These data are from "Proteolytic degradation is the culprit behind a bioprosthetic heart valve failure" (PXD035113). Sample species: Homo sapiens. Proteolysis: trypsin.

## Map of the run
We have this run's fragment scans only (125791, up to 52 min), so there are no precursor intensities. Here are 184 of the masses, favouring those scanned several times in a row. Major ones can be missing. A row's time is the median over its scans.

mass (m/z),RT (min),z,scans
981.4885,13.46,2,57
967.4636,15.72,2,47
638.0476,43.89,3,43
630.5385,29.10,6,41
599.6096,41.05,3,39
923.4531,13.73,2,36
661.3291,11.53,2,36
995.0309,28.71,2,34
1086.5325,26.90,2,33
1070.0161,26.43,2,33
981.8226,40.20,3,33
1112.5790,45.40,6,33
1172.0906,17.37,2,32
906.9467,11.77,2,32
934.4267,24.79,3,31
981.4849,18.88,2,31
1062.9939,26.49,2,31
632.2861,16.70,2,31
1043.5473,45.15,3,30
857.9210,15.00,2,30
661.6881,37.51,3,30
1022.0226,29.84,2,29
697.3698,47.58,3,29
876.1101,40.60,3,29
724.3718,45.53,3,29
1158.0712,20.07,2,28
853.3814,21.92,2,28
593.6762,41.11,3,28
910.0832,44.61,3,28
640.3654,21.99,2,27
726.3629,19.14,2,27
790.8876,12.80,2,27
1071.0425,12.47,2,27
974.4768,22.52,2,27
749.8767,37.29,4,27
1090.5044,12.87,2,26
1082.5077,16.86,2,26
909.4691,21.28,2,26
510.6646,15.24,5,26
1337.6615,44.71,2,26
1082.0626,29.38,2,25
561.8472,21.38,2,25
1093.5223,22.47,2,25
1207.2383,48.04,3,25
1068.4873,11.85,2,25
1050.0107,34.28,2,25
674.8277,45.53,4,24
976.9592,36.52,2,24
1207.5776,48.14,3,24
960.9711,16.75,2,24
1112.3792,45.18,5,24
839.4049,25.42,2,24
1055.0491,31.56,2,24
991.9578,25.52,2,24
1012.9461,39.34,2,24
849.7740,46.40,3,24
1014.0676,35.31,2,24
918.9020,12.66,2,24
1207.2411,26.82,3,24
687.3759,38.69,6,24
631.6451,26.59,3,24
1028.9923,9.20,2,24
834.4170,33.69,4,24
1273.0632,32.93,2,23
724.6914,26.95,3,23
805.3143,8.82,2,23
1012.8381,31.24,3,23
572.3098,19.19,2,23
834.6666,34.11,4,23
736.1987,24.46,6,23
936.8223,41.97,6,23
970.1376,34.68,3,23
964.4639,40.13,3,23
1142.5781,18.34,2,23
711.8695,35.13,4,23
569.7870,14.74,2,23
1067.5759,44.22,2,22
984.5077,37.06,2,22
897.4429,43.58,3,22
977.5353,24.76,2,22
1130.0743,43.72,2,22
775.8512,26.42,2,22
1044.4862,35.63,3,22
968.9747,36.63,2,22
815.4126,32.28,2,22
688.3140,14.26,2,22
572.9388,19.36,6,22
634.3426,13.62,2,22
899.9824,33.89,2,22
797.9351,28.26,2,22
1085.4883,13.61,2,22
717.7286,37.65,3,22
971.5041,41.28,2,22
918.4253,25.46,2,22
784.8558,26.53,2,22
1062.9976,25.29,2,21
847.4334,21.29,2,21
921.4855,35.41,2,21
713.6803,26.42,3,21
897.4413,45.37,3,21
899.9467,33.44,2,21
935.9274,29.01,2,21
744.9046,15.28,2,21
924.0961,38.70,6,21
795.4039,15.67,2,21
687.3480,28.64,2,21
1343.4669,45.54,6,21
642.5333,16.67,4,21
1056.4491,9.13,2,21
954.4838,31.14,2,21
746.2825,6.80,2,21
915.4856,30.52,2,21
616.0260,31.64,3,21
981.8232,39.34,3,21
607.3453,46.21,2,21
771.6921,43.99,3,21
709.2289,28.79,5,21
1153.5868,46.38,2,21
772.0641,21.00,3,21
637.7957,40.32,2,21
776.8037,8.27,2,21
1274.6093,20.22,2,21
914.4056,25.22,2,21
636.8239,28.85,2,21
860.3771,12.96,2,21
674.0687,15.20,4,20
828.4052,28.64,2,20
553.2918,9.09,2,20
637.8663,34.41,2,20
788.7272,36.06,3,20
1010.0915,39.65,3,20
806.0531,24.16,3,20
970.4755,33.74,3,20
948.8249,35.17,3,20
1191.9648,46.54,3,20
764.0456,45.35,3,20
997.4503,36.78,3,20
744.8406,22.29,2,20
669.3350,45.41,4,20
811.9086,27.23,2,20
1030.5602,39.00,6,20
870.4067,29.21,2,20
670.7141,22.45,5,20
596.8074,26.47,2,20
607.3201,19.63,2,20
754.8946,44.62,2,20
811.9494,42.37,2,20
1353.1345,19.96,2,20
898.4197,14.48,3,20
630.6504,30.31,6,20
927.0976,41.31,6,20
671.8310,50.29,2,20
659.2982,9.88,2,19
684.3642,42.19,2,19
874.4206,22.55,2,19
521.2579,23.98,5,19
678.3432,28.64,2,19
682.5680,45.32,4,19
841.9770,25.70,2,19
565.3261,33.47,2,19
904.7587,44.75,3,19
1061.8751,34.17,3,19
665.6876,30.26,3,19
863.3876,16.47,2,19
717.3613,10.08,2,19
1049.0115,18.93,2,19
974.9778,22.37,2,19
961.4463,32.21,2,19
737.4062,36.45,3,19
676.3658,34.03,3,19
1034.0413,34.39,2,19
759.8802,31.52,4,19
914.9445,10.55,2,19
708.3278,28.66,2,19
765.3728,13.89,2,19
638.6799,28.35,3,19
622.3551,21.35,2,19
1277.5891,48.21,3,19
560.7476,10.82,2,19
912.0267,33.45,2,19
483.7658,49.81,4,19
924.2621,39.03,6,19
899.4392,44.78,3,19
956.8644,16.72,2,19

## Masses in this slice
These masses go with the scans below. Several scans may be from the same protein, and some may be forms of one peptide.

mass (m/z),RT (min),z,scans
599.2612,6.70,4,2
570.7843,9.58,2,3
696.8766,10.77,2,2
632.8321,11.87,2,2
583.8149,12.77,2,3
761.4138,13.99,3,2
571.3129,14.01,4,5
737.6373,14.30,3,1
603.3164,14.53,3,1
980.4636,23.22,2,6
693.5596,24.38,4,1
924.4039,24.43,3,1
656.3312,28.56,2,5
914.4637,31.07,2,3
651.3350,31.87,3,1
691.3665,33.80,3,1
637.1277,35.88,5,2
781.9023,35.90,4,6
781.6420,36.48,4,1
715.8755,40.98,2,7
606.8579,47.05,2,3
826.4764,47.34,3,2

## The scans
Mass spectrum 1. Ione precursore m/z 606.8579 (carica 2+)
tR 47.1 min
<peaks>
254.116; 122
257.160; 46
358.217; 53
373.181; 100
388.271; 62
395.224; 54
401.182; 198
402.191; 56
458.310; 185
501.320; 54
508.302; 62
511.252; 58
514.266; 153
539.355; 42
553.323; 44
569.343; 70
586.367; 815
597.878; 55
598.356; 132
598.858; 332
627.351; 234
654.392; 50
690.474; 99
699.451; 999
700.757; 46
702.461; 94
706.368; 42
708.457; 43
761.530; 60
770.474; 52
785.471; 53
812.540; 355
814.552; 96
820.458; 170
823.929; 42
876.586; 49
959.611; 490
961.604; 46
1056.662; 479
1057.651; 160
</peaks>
ID: none found

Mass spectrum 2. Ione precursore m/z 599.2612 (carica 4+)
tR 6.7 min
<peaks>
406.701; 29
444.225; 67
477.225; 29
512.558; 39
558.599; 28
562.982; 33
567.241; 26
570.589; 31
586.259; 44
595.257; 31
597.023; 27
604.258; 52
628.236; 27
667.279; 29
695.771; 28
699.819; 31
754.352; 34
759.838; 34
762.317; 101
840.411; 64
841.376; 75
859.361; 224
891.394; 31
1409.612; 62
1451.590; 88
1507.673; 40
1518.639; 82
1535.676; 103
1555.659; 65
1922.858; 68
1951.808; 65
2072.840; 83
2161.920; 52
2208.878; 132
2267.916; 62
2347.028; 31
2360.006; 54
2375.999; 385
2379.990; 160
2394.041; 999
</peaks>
ID: KGHC[+57.0215]QDINEC[+57.0215]RHPGTC[+57.0215]PDGR (confidence 0.90)
From: Latent-transforming growth factor beta-binding protein 2 (LTBP2, Q14767)
Fragment matches: y4 (444.225) | y5 (604.258) | y7 (762.317) | y8 (859.361) | y13 (1555.659) | y15^3+ (595.257) | y18 (2208.878) | y19^4+ (567.241) | b8^2+ (477.225) | b12 (1535.676) | b12^3+ (512.558) | y8-H2O (841.376) | b12-NH3 (1518.639) | a12 (1507.673) | p (2394.041)

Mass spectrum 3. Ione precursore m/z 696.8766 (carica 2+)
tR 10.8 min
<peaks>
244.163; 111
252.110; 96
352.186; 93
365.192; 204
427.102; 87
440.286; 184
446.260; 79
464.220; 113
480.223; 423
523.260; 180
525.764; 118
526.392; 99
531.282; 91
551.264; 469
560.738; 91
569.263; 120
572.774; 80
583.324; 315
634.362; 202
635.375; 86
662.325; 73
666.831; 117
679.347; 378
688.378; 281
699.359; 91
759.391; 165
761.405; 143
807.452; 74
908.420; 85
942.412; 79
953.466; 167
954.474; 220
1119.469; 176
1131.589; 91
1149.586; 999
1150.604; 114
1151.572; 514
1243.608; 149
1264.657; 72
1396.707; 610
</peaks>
ID: KISSDLDGHPVPK (confidence 0.99)
From: Transketolase (TKT, P29401)
Fragment matches: y2 (244.163) | y4 (440.286) | y6 (634.362) | y11 (1151.572) | y12 (1264.657) | b5 (531.282) | b7 (759.391) | b9 (953.466) | b10^2+ (525.764) | b11 (1149.586) | b11-H2O (1131.589) | p-NH3^2+ (688.378)

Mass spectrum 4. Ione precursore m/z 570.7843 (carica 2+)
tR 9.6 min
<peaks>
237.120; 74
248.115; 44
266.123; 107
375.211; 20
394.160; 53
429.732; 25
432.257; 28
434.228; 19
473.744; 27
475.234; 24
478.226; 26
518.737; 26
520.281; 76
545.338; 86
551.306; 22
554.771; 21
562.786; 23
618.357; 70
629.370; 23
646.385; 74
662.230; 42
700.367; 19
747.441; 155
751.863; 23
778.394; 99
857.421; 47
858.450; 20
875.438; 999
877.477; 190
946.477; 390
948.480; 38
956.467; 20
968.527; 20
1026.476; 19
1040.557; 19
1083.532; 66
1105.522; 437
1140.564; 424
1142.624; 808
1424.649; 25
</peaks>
ID: GHAPC[+57.0215]SSVLGR (confidence 0.99)
From: Latent-transforming growth factor beta-binding protein 2 (LTBP2, Q14767)
Fragment matches: y6 (618.357) | y7 (778.394) | y8 (875.438) | y9 (946.477) | y9^2+ (473.744) | y10 (1083.532) | b3 (266.123) | y8-H2O (857.421) | b3-H2O (248.115) | p (1140.564)

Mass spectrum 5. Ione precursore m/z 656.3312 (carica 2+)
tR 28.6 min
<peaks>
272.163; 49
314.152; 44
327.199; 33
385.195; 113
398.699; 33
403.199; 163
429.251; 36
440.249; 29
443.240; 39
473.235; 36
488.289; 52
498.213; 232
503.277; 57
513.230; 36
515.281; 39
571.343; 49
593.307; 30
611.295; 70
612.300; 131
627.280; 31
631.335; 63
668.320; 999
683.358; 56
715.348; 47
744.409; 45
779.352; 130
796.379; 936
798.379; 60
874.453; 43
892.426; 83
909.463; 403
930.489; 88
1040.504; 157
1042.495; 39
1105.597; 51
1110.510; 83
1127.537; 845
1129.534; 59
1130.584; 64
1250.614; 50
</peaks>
ID: AISMLQGLC[+57.0215]YR (confidence 0.99)
From: Latent-transforming growth factor beta-binding protein 2 (LTBP2, Q14767)
Fragment matches: y3 (498.213) | y4 (611.295) | y5 (668.320) | y6 (796.379) | y7 (909.463) | y8 (1040.504) | y9 (1127.537) | b3 (272.163) | b4 (403.199) | y6-NH3 (779.352) | y9-NH3 (1110.510) | y10-NH3^2+ (612.300) | b4-H2O (385.195) | b7-H2O (683.358)

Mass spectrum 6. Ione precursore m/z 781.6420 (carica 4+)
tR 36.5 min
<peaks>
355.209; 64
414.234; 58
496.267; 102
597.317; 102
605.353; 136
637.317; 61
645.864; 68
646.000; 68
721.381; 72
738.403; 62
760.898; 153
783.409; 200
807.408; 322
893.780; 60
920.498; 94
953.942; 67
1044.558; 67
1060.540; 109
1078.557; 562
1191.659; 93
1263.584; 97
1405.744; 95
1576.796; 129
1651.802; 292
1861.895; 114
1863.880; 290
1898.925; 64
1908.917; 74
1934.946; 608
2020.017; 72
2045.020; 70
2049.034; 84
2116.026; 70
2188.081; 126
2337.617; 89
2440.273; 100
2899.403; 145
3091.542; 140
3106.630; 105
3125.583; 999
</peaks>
ID: KVADALTNAVAHVDDMP[+15.9949]N[-17.0265]ALSALSDLHAHK (confidence 0.30); else KVADALTNAVAHVDDM[+15.9949]PN[-17.0265]ALSALSDLHAHK (confidence 0.10); else another sequence or form (confidence 0.60)
The peaks do not settle the modification site.
From: Hemoglobin subunit alpha (HBA1, P69905) (or a close relative), if the peptide is right
Fragment matches (top candidate): y3 (355.209) | y5 (605.353) | y7 (807.408) | y8 (920.498) | y9^2+ (496.267) | y10 (1078.557) | y24^2+ (1263.584) | b4 (414.234) | b12 (1191.659) | b13^2+ (645.864) | b14 (1405.744) | b15^2+ (760.898) | b16 (1651.802) | b18 (1861.895) | y10-H2O (1060.540) | b21-NH3 (2116.026)

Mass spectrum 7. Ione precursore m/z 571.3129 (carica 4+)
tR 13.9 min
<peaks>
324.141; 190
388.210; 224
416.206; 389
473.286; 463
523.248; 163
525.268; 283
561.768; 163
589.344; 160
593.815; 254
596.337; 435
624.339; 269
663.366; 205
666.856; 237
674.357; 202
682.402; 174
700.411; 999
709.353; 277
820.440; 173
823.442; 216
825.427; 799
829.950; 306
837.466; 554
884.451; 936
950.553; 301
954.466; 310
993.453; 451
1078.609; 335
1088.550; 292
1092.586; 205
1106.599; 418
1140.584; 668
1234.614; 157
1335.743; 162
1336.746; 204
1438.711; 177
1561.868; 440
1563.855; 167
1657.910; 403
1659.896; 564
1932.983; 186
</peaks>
ID: VHIHHPPEASVQIHQVAQVR (confidence 0.99)
From: Latent-transforming growth factor beta-binding protein 2 (LTBP2, Q14767)
Fragment matches: y4 (473.286) | y6 (700.411) | y7 (837.466) | y8 (950.553) | y9 (1078.609) | y10^2+ (589.344) | y12 (1335.743) | y14 (1561.868) | y15^2+ (829.950) | y17 (1932.983) | b5 (624.339) | b12^2+ (666.856) | y7-NH3 (820.440) | b11-H2O^2+ (593.815) | internal HIH (388.210) | internal HIHH (525.268) | y12 isotope (1336.746)

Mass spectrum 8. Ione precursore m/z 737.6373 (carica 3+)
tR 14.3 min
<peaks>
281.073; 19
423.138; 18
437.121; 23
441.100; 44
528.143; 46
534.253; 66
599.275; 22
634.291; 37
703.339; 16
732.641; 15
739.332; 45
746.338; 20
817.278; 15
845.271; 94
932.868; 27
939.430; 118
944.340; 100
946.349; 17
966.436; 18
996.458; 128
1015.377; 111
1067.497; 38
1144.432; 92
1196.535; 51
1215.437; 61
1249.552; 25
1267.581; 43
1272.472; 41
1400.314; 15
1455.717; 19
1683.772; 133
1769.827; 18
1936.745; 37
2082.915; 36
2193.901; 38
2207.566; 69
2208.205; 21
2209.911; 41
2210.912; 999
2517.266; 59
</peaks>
ID: C[+39.9949]HC[+57.0215]SPGYVAEAGPPHC[+57.0215]TAKE (confidence 0.75); else another sequence or form (confidence 0.25)
From: Latent-transforming growth factor beta-binding protein 2 (LTBP2, Q14767), if the peptide is right
Fragment matches: y8 (939.430) | y9 (996.458) | y10 (1067.497) | y10^2+ (534.253) | y11 (1196.535) | y12 (1267.581) | y12^2+ (634.291) | y16 (1683.772) | b2 (281.073) | b3 (441.100) | b4 (528.143) | b7 (845.271) | b7^2+ (423.138) | b8 (944.340) | b9 (1015.377) | b10 (1144.432) | b11 (1215.437) | b12 (1272.472) | b17^2+ (932.868) | y12-H2O (1249.552) | a7 (817.278) | p (2210.912)

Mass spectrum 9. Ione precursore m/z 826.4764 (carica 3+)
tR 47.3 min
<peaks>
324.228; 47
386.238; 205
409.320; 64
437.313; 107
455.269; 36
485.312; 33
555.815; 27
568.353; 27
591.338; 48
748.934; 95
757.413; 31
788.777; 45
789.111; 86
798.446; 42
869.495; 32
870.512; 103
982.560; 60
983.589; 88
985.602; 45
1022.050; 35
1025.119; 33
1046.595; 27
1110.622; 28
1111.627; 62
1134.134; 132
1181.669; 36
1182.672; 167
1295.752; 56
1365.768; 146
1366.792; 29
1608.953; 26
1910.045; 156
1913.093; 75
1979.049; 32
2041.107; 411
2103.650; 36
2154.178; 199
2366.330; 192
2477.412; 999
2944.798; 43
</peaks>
ID: LPLLPPESPGPLRQRHVAC[+57.0215]LAR (confidence 0.60); else another sequence or form (confidence 0.40)
From: Protein scribble homolog (SCRIB, Q14160), if the peptide is right
Fragment matches: y18 (2041.107) | y19 (2154.178) | y20^2+ (1134.134) | y21^2+ (1182.672) | y21^3+ (788.777) | b3 (324.228) | b4 (437.313) | a4 (409.320) | p (2477.412) | y21^3+ isotope (789.111)

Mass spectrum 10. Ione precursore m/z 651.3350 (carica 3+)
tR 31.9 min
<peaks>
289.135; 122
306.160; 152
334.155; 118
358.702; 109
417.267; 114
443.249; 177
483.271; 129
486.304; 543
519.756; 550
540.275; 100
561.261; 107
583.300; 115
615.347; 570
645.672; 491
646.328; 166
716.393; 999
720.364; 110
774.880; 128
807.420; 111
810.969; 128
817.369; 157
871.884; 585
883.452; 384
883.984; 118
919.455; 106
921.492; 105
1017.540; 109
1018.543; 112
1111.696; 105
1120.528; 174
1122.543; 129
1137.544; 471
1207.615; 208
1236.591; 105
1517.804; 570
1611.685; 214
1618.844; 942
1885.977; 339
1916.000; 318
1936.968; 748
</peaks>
ID: WFTC[+57.0215]VLKDSVTETLPR (confidence 0.99)
From: Coagulation factor XI (F11, P03951)
Fragment matches: y4 (486.304) | y5 (615.347) | y6 (716.393) | y6^2+ (358.702) | y13 (1517.804) | y14 (1618.844) | y15^2+ (883.452) | b2 (334.155) | b9 (1137.544) | b10 (1236.591) | b9-NH3 (1120.528) | a2 (306.160) | p-NH3^3+ (645.672)

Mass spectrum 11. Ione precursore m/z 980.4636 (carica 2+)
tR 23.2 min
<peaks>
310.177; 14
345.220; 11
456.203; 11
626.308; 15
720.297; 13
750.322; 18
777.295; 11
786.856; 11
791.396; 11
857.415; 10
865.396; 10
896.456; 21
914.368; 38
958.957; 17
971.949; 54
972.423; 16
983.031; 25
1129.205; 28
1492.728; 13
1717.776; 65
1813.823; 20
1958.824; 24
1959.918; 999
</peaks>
ID: ELPQASGLLHHC[+57.0215]C[+57.0215]FYK (confidence 0.90)
From: Amine oxidase [copper-containing] 3 (AOC3, Q16853)
Fragment matches: y2 (310.177) | y5 (777.295) | y6 (914.368) | y14 (1717.776) | b6 (626.308) | b15 (1813.823) | p-NH3^2+ (971.949) | p (1959.918)

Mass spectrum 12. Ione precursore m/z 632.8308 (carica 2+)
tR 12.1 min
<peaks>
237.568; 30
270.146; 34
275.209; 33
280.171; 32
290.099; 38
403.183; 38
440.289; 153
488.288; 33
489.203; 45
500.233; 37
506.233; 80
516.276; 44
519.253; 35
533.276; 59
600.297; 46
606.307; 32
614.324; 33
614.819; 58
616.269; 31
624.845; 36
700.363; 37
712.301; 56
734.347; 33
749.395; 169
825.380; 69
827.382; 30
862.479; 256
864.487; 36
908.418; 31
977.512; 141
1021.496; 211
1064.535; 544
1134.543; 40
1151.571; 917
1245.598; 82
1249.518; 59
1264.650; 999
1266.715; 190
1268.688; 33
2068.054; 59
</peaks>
Compared with scan 3, the neutral mass is about 128.09 Da lighter. Recurring here: scan 3's y4 and y11. Shifted by that mass: that scan's b5 to 403.183 (b4 here), b9 to 825.380 (b8 here), b11 to 1021.496 (b10 here).
ID: ISSDLDGHPVPK (confidence 0.99)
From: Transketolase (TKT, P29401)
Fragment matches: y4 (440.289) | y7 (749.395) | y8 (862.479) | y9 (977.512) | y10 (1064.535) | y11 (1151.571) | b4 (403.183) | b8 (825.380) | b10 (1021.496) | y11-NH3 (1134.543) | b3-H2O (270.146) | p (1264.650) | internal SSD (290.099)

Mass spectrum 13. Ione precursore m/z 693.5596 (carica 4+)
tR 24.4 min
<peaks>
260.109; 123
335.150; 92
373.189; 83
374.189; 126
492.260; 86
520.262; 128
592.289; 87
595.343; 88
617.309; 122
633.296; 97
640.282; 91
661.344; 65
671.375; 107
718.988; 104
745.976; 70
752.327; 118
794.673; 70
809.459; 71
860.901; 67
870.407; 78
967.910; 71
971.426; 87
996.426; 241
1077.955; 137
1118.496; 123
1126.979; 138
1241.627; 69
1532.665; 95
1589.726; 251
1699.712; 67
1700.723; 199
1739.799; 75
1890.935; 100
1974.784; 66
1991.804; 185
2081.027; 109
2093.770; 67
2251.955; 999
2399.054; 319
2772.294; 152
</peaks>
ID: C[+57.0215]VLFPYGGC[+57.0215]QGN[+0.9840]GNKFYSEKEC[+57.0215]R (confidence 0.80); else C[+57.0215]VLFPYGGC[+57.0215]QGNGN[+0.9840]KFYSEKEC[+57.0215]R (confidence 0.15)
The peaks do not settle the modification site.
From: Protein AMBP (AMBP, P02760)
Fragment matches (top candidate): y2 (335.150) | y4 (592.289) | y7 (971.426) | y8 (1118.496) | y12 (1532.665) | y13 (1589.726) | y16^2+ (967.910) | y17 (1991.804) | y17^2+ (996.426) | y18^2+ (1077.955) | y19 (2251.955) | y20 (2399.054) | b2 (260.109) | b3 (373.189) | b4 (520.262) | b5 (617.309) | y14-NH3 (1700.723) | y17-NH3 (1974.784)

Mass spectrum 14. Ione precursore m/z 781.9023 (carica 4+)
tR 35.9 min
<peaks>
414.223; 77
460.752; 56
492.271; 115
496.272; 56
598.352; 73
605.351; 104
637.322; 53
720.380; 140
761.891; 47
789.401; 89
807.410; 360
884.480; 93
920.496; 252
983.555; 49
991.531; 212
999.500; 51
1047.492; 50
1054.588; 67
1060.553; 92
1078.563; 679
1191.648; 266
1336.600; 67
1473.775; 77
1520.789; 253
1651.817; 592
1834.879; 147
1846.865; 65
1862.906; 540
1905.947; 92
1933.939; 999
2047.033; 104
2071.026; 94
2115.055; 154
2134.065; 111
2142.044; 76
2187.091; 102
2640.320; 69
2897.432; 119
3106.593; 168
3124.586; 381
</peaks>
ID: KVADALTNAVAHVDDMPNALSALSDLHAHK (confidence 0.99)
From: Hemoglobin subunit alpha (HBA1, P69905) (or a close relative)
Fragment matches: y4 (492.271) | y5 (605.351) | y6 (720.380) | y7 (807.410) | y8 (920.496) | y8^2+ (460.752) | y9 (991.531) | y9^2+ (496.272) | y10 (1078.563) | y14 (1473.775) | y17 (1834.879) | y19 (2071.026) | y20 (2142.044) | y25 (2640.320) | y28 (2897.432) | y29^3+ (999.500) | b6 (598.352) | b9 (884.480) | b10 (983.555) | b11 (1054.588) | b12 (1191.648) | b15 (1520.789) | b16 (1651.817) | b18 (1862.906) | b19 (1933.939) | b20 (2047.033) | b21 (2134.065) | y7-H2O (789.401) | y10-H2O (1060.553) | b22-H2O (2187.091) | a19 (1905.947) | p (3124.586)

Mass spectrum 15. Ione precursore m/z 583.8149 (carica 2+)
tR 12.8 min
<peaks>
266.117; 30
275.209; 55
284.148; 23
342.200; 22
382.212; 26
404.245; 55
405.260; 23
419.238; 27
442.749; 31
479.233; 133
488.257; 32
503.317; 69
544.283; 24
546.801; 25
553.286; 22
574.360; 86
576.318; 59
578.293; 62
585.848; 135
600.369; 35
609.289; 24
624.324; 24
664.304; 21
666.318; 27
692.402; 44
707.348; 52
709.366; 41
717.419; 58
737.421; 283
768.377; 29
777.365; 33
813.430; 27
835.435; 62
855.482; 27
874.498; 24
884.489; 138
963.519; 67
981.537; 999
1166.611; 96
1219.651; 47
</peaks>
ID: GQPFYAVEKK (confidence 0.99)
From: Lipoma-preferred partner (LPP, Q93052)
Fragment matches: y2 (275.209) | y3 (404.245) | y4 (503.317) | y5 (574.360) | y6 (737.421) | y7 (884.489) | y7^2+ (442.749) | y8 (981.537) | b6 (664.304) | y8-H2O (963.519) | b3-NH3 (266.117) | internal PFYA (479.233)

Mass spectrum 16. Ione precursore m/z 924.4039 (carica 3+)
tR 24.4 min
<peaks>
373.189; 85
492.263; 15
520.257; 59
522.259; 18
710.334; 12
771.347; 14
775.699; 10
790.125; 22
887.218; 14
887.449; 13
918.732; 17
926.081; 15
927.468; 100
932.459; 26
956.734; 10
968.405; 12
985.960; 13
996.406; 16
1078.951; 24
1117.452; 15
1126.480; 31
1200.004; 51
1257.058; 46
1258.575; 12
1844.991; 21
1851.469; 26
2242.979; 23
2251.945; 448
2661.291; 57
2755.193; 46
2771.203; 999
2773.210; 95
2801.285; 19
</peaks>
ID: C[+57.0215]VLFPYGGC[+57.0215]QGN[+0.9840]GNKFYSEKEC[+57.0215]R (confidence 0.40); else C[+57.0215]VLFPYGGC[+57.0215]QGNGN[+0.9840]KFYSEKEC[+57.0215]R (confidence 0.10); else another sequence or form (confidence 0.50)
The peaks do not settle the modification site.
From: Protein AMBP (AMBP, P02760), if the peptide is right
Fragment matches (top candidate): y17^2+ (996.406) | y19 (2251.945) | y19^2+ (1126.480) | y20^2+ (1200.004) | b3 (373.189) | b4 (520.257) | y19-H2O^2+ (1117.452) | a4 (492.263) | p-NH3^3+ (918.732) | p (2771.203)

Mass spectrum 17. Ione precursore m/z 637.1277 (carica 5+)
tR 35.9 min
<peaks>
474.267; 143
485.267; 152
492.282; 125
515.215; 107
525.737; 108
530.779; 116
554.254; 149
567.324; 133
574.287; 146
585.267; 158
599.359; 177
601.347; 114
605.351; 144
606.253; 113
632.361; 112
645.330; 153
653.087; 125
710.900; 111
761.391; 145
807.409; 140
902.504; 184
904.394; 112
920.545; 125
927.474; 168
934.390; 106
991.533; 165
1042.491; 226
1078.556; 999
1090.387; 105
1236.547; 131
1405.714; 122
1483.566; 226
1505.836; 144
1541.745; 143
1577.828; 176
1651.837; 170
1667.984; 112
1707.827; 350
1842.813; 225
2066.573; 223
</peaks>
ID: not identified

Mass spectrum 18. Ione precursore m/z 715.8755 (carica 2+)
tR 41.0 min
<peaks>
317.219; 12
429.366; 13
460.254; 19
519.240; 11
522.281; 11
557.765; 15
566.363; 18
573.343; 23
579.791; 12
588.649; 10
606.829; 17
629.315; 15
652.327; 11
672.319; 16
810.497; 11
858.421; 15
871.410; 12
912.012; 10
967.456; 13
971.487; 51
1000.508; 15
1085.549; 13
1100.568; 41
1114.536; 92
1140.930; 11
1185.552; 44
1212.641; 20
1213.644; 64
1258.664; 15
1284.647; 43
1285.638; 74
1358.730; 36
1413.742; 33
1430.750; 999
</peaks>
ID: AFIQLWAFDAVK and a sodium ion in place of a proton (+21.982 Da), position not fixed by the fragments (confidence 0.90)
From: Protein AMBP (AMBP, P02760)
Fragment matches: y3 (317.219) | y7 (858.421) | y8 (971.487) | y10 (1212.641) | y10^2+ (606.829) | b4 (460.254) | b5 (573.343) | b9 (1114.536) | b10 (1185.552) | b11 (1284.647) | p (1430.750)

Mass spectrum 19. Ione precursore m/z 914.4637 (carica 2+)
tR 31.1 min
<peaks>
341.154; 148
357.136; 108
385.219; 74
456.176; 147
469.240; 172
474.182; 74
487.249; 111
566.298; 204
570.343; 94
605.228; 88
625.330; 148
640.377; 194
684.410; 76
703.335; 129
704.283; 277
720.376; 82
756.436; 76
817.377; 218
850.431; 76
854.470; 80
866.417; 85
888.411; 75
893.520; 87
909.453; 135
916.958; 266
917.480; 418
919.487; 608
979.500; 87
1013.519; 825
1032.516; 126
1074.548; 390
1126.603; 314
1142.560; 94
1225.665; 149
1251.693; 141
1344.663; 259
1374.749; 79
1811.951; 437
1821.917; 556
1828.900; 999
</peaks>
ID: none found

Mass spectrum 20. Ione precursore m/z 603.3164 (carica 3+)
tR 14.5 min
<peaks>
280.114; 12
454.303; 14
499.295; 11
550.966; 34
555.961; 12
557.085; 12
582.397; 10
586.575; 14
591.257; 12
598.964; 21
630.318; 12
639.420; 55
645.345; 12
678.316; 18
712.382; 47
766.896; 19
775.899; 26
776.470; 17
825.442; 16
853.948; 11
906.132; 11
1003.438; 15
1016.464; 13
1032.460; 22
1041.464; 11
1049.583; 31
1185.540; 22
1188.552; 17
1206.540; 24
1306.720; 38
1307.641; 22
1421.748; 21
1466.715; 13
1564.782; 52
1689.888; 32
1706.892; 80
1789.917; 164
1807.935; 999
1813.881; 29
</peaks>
ID: TGVEDKESWHGKPLPK (confidence 0.99)
From: Transketolase (TKT, P29401)
Fragment matches: y4 (454.303) | y5 (582.397) | y6 (639.420) | y7 (776.470) | y9 (1049.583) | y11 (1306.720) | y12 (1421.748) | y13^2+ (775.899) | y14^2+ (825.442) | y15 (1706.892) | y15^2+ (853.948) | b6 (630.318) | b9 (1032.460) | b14 (1564.782) | y11-NH3^2+ (645.345) | y13-H2O^2+ (766.896) | y15-NH3 (1689.888) | p (1807.935)

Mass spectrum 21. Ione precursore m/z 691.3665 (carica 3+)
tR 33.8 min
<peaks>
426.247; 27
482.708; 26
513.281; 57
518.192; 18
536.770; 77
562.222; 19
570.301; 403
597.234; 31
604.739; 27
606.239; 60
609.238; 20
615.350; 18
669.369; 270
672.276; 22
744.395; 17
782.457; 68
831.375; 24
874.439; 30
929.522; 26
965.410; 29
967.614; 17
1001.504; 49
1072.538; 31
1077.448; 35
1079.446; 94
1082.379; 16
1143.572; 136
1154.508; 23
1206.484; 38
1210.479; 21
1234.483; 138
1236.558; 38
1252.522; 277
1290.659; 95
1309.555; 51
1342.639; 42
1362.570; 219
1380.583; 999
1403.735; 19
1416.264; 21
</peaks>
ID: KLLEMEEQAAFLVGSAT[-18.0106]PR (confidence 0.75); else KLLEMEEQAAFLVGS[-18.0106]ATPR (confidence 0.10); else another sequence or form (confidence 0.15)
The peaks do not settle the modification site.
From: Amine oxidase [copper-containing] 3 (AOC3, Q16853)
Fragment matches (top candidate): y4 (426.247) | y5 (513.281) | y6 (570.301) | y7 (669.369) | y8 (782.457) | y9 (929.522) | b5 (615.350) | b6 (744.395) | b8 (1001.504) | b9 (1072.538) | b9^2+ (536.770) | b10 (1143.572) | b11 (1290.659) | b12 (1403.735) | internal MEEQ (518.192)

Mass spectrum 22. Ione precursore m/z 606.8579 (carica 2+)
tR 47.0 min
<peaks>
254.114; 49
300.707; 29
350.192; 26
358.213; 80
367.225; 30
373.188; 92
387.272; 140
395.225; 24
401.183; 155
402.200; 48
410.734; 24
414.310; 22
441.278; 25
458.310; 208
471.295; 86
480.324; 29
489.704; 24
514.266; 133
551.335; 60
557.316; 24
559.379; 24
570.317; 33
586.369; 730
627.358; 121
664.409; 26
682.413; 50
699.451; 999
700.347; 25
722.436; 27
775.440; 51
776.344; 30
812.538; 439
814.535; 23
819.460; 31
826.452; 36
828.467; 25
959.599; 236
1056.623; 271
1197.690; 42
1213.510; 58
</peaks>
ID: unknown

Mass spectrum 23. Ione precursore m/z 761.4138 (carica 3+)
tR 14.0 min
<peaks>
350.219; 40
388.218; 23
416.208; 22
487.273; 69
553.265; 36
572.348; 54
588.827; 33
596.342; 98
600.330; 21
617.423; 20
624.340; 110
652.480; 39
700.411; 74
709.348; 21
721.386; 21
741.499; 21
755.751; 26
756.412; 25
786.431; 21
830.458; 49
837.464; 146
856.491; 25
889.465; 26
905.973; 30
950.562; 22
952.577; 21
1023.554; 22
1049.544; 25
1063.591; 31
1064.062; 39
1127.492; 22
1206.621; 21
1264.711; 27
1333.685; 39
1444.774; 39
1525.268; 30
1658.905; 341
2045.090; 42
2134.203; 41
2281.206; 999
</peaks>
Same neutral mass as scan 7, in a different charge state and at about the same time. Recurring here: scan 7's b5, y6, y7 and y8.
ID: VHIHHPPEASVQIHQVAQVR (confidence 0.99)
From: Latent-transforming growth factor beta-binding protein 2 (LTBP2, Q14767)
Fragment matches: y5 (572.348) | y6 (700.411) | y7 (837.464) | y8 (950.562) | y11 (1264.711) | y15 (1658.905) | y18^2+ (1023.554) | b3 (350.219) | b4 (487.273) | b5 (624.340) | b6 (721.386) | y16-H2O^2+ (889.465) | a5 (596.342) | p-NH3^3+ (755.751)

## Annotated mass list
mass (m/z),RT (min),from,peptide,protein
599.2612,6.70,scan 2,KGHC[+57.0215]QDINEC[+57.0215]RHPGTC[+57.0215]PDGR,LTBP2
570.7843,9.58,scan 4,GHAPC[+57.0215]SSVLGR,LTBP2
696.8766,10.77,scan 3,KISSDLDGHPVPK,TKT
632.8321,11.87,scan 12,ISSDLDGHPVPK,TKT
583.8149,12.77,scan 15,GQPFYAVEKK,LPP
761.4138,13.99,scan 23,VHIHHPPEASVQIHQVAQVR,LTBP2
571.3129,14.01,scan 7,VHIHHPPEASVQIHQVAQVR,LTBP2
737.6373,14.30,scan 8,C[+39.9949]HC[+57.0215]SPGYVAEAGPPHC[+57.0215]TAKE (uncertain),"LTBP2, if the peptide is right"
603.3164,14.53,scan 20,TGVEDKESWHGKPLPK,TKT
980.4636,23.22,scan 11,ELPQASGLLHHC[+57.0215]C[+57.0215]FYK,AOC3
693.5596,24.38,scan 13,C[+57.0215]VLFPYGGC[+57.0215]QGN[+0.9840]GNKFYSEKEC[+57.0215]R (site uncertain),AMBP
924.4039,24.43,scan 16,C[+57.0215]VLFPYGGC[+57.0215]QGN[+0.9840]GNKFYSEKEC[+57.0215]R (only a guess),"AMBP, if the peptide is right"
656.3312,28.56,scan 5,AISMLQGLC[+57.0215]YR,LTBP2
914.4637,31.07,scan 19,not assigned,-
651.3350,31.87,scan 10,WFTC[+57.0215]VLKDSVTETLPR,F11
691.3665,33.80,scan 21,KLLEMEEQAAFLVGSAT[-18.0106]PR (site uncertain),AOC3
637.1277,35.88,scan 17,not assigned,-
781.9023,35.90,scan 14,KVADALTNAVAHVDDMPNALSALSDLHAHK,HBA1 (or a close relative)
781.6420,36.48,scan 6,KVADALTNAVAHVDDMP[+15.9949]N[-17.0265]ALSALSDLHAHK (only a guess),"HBA1 (or a close relative), if the peptide is right"
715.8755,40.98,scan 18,AFIQLWAFDAVK with a sodium ion in place of a proton (+21.982 Da); the site is not settled,AMBP
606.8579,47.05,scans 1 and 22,not assigned,-
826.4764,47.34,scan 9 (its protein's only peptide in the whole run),LPLLPPESPGPLRQRHVAC[+57.0215]LAR (uncertain),"SCRIB, if the peptide is right (rests on one peptide)"

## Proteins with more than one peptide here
- Scans 2, 4, 5, 7 and 23: 4 peptides of Latent-transforming growth factor beta-binding protein 2 (LTBP2, Q14767). These scans cover residues 476-495, 666-676, 965-984 and 1419-1429 of its 1821 residues. Scan 8 may belong here too.
- Scans 3, 12 and 20: 3 peptides of Transketolase (TKT, P29401). These scans cover residues 102-114 and 249-264 of its 623 residues.
- Scans 11 and 21: 2 peptides of Amine oxidase [copper-containing] 3 (AOC3, Q16853). These scans cover residues 187-202 and 567-585 of its 763 residues.
- Scans 13 and 18: 2 peptides of Protein AMBP (AMBP, P02760). These scans cover residues 298-309 and 312-334 of its 352 residues. Scan 16 may belong here too.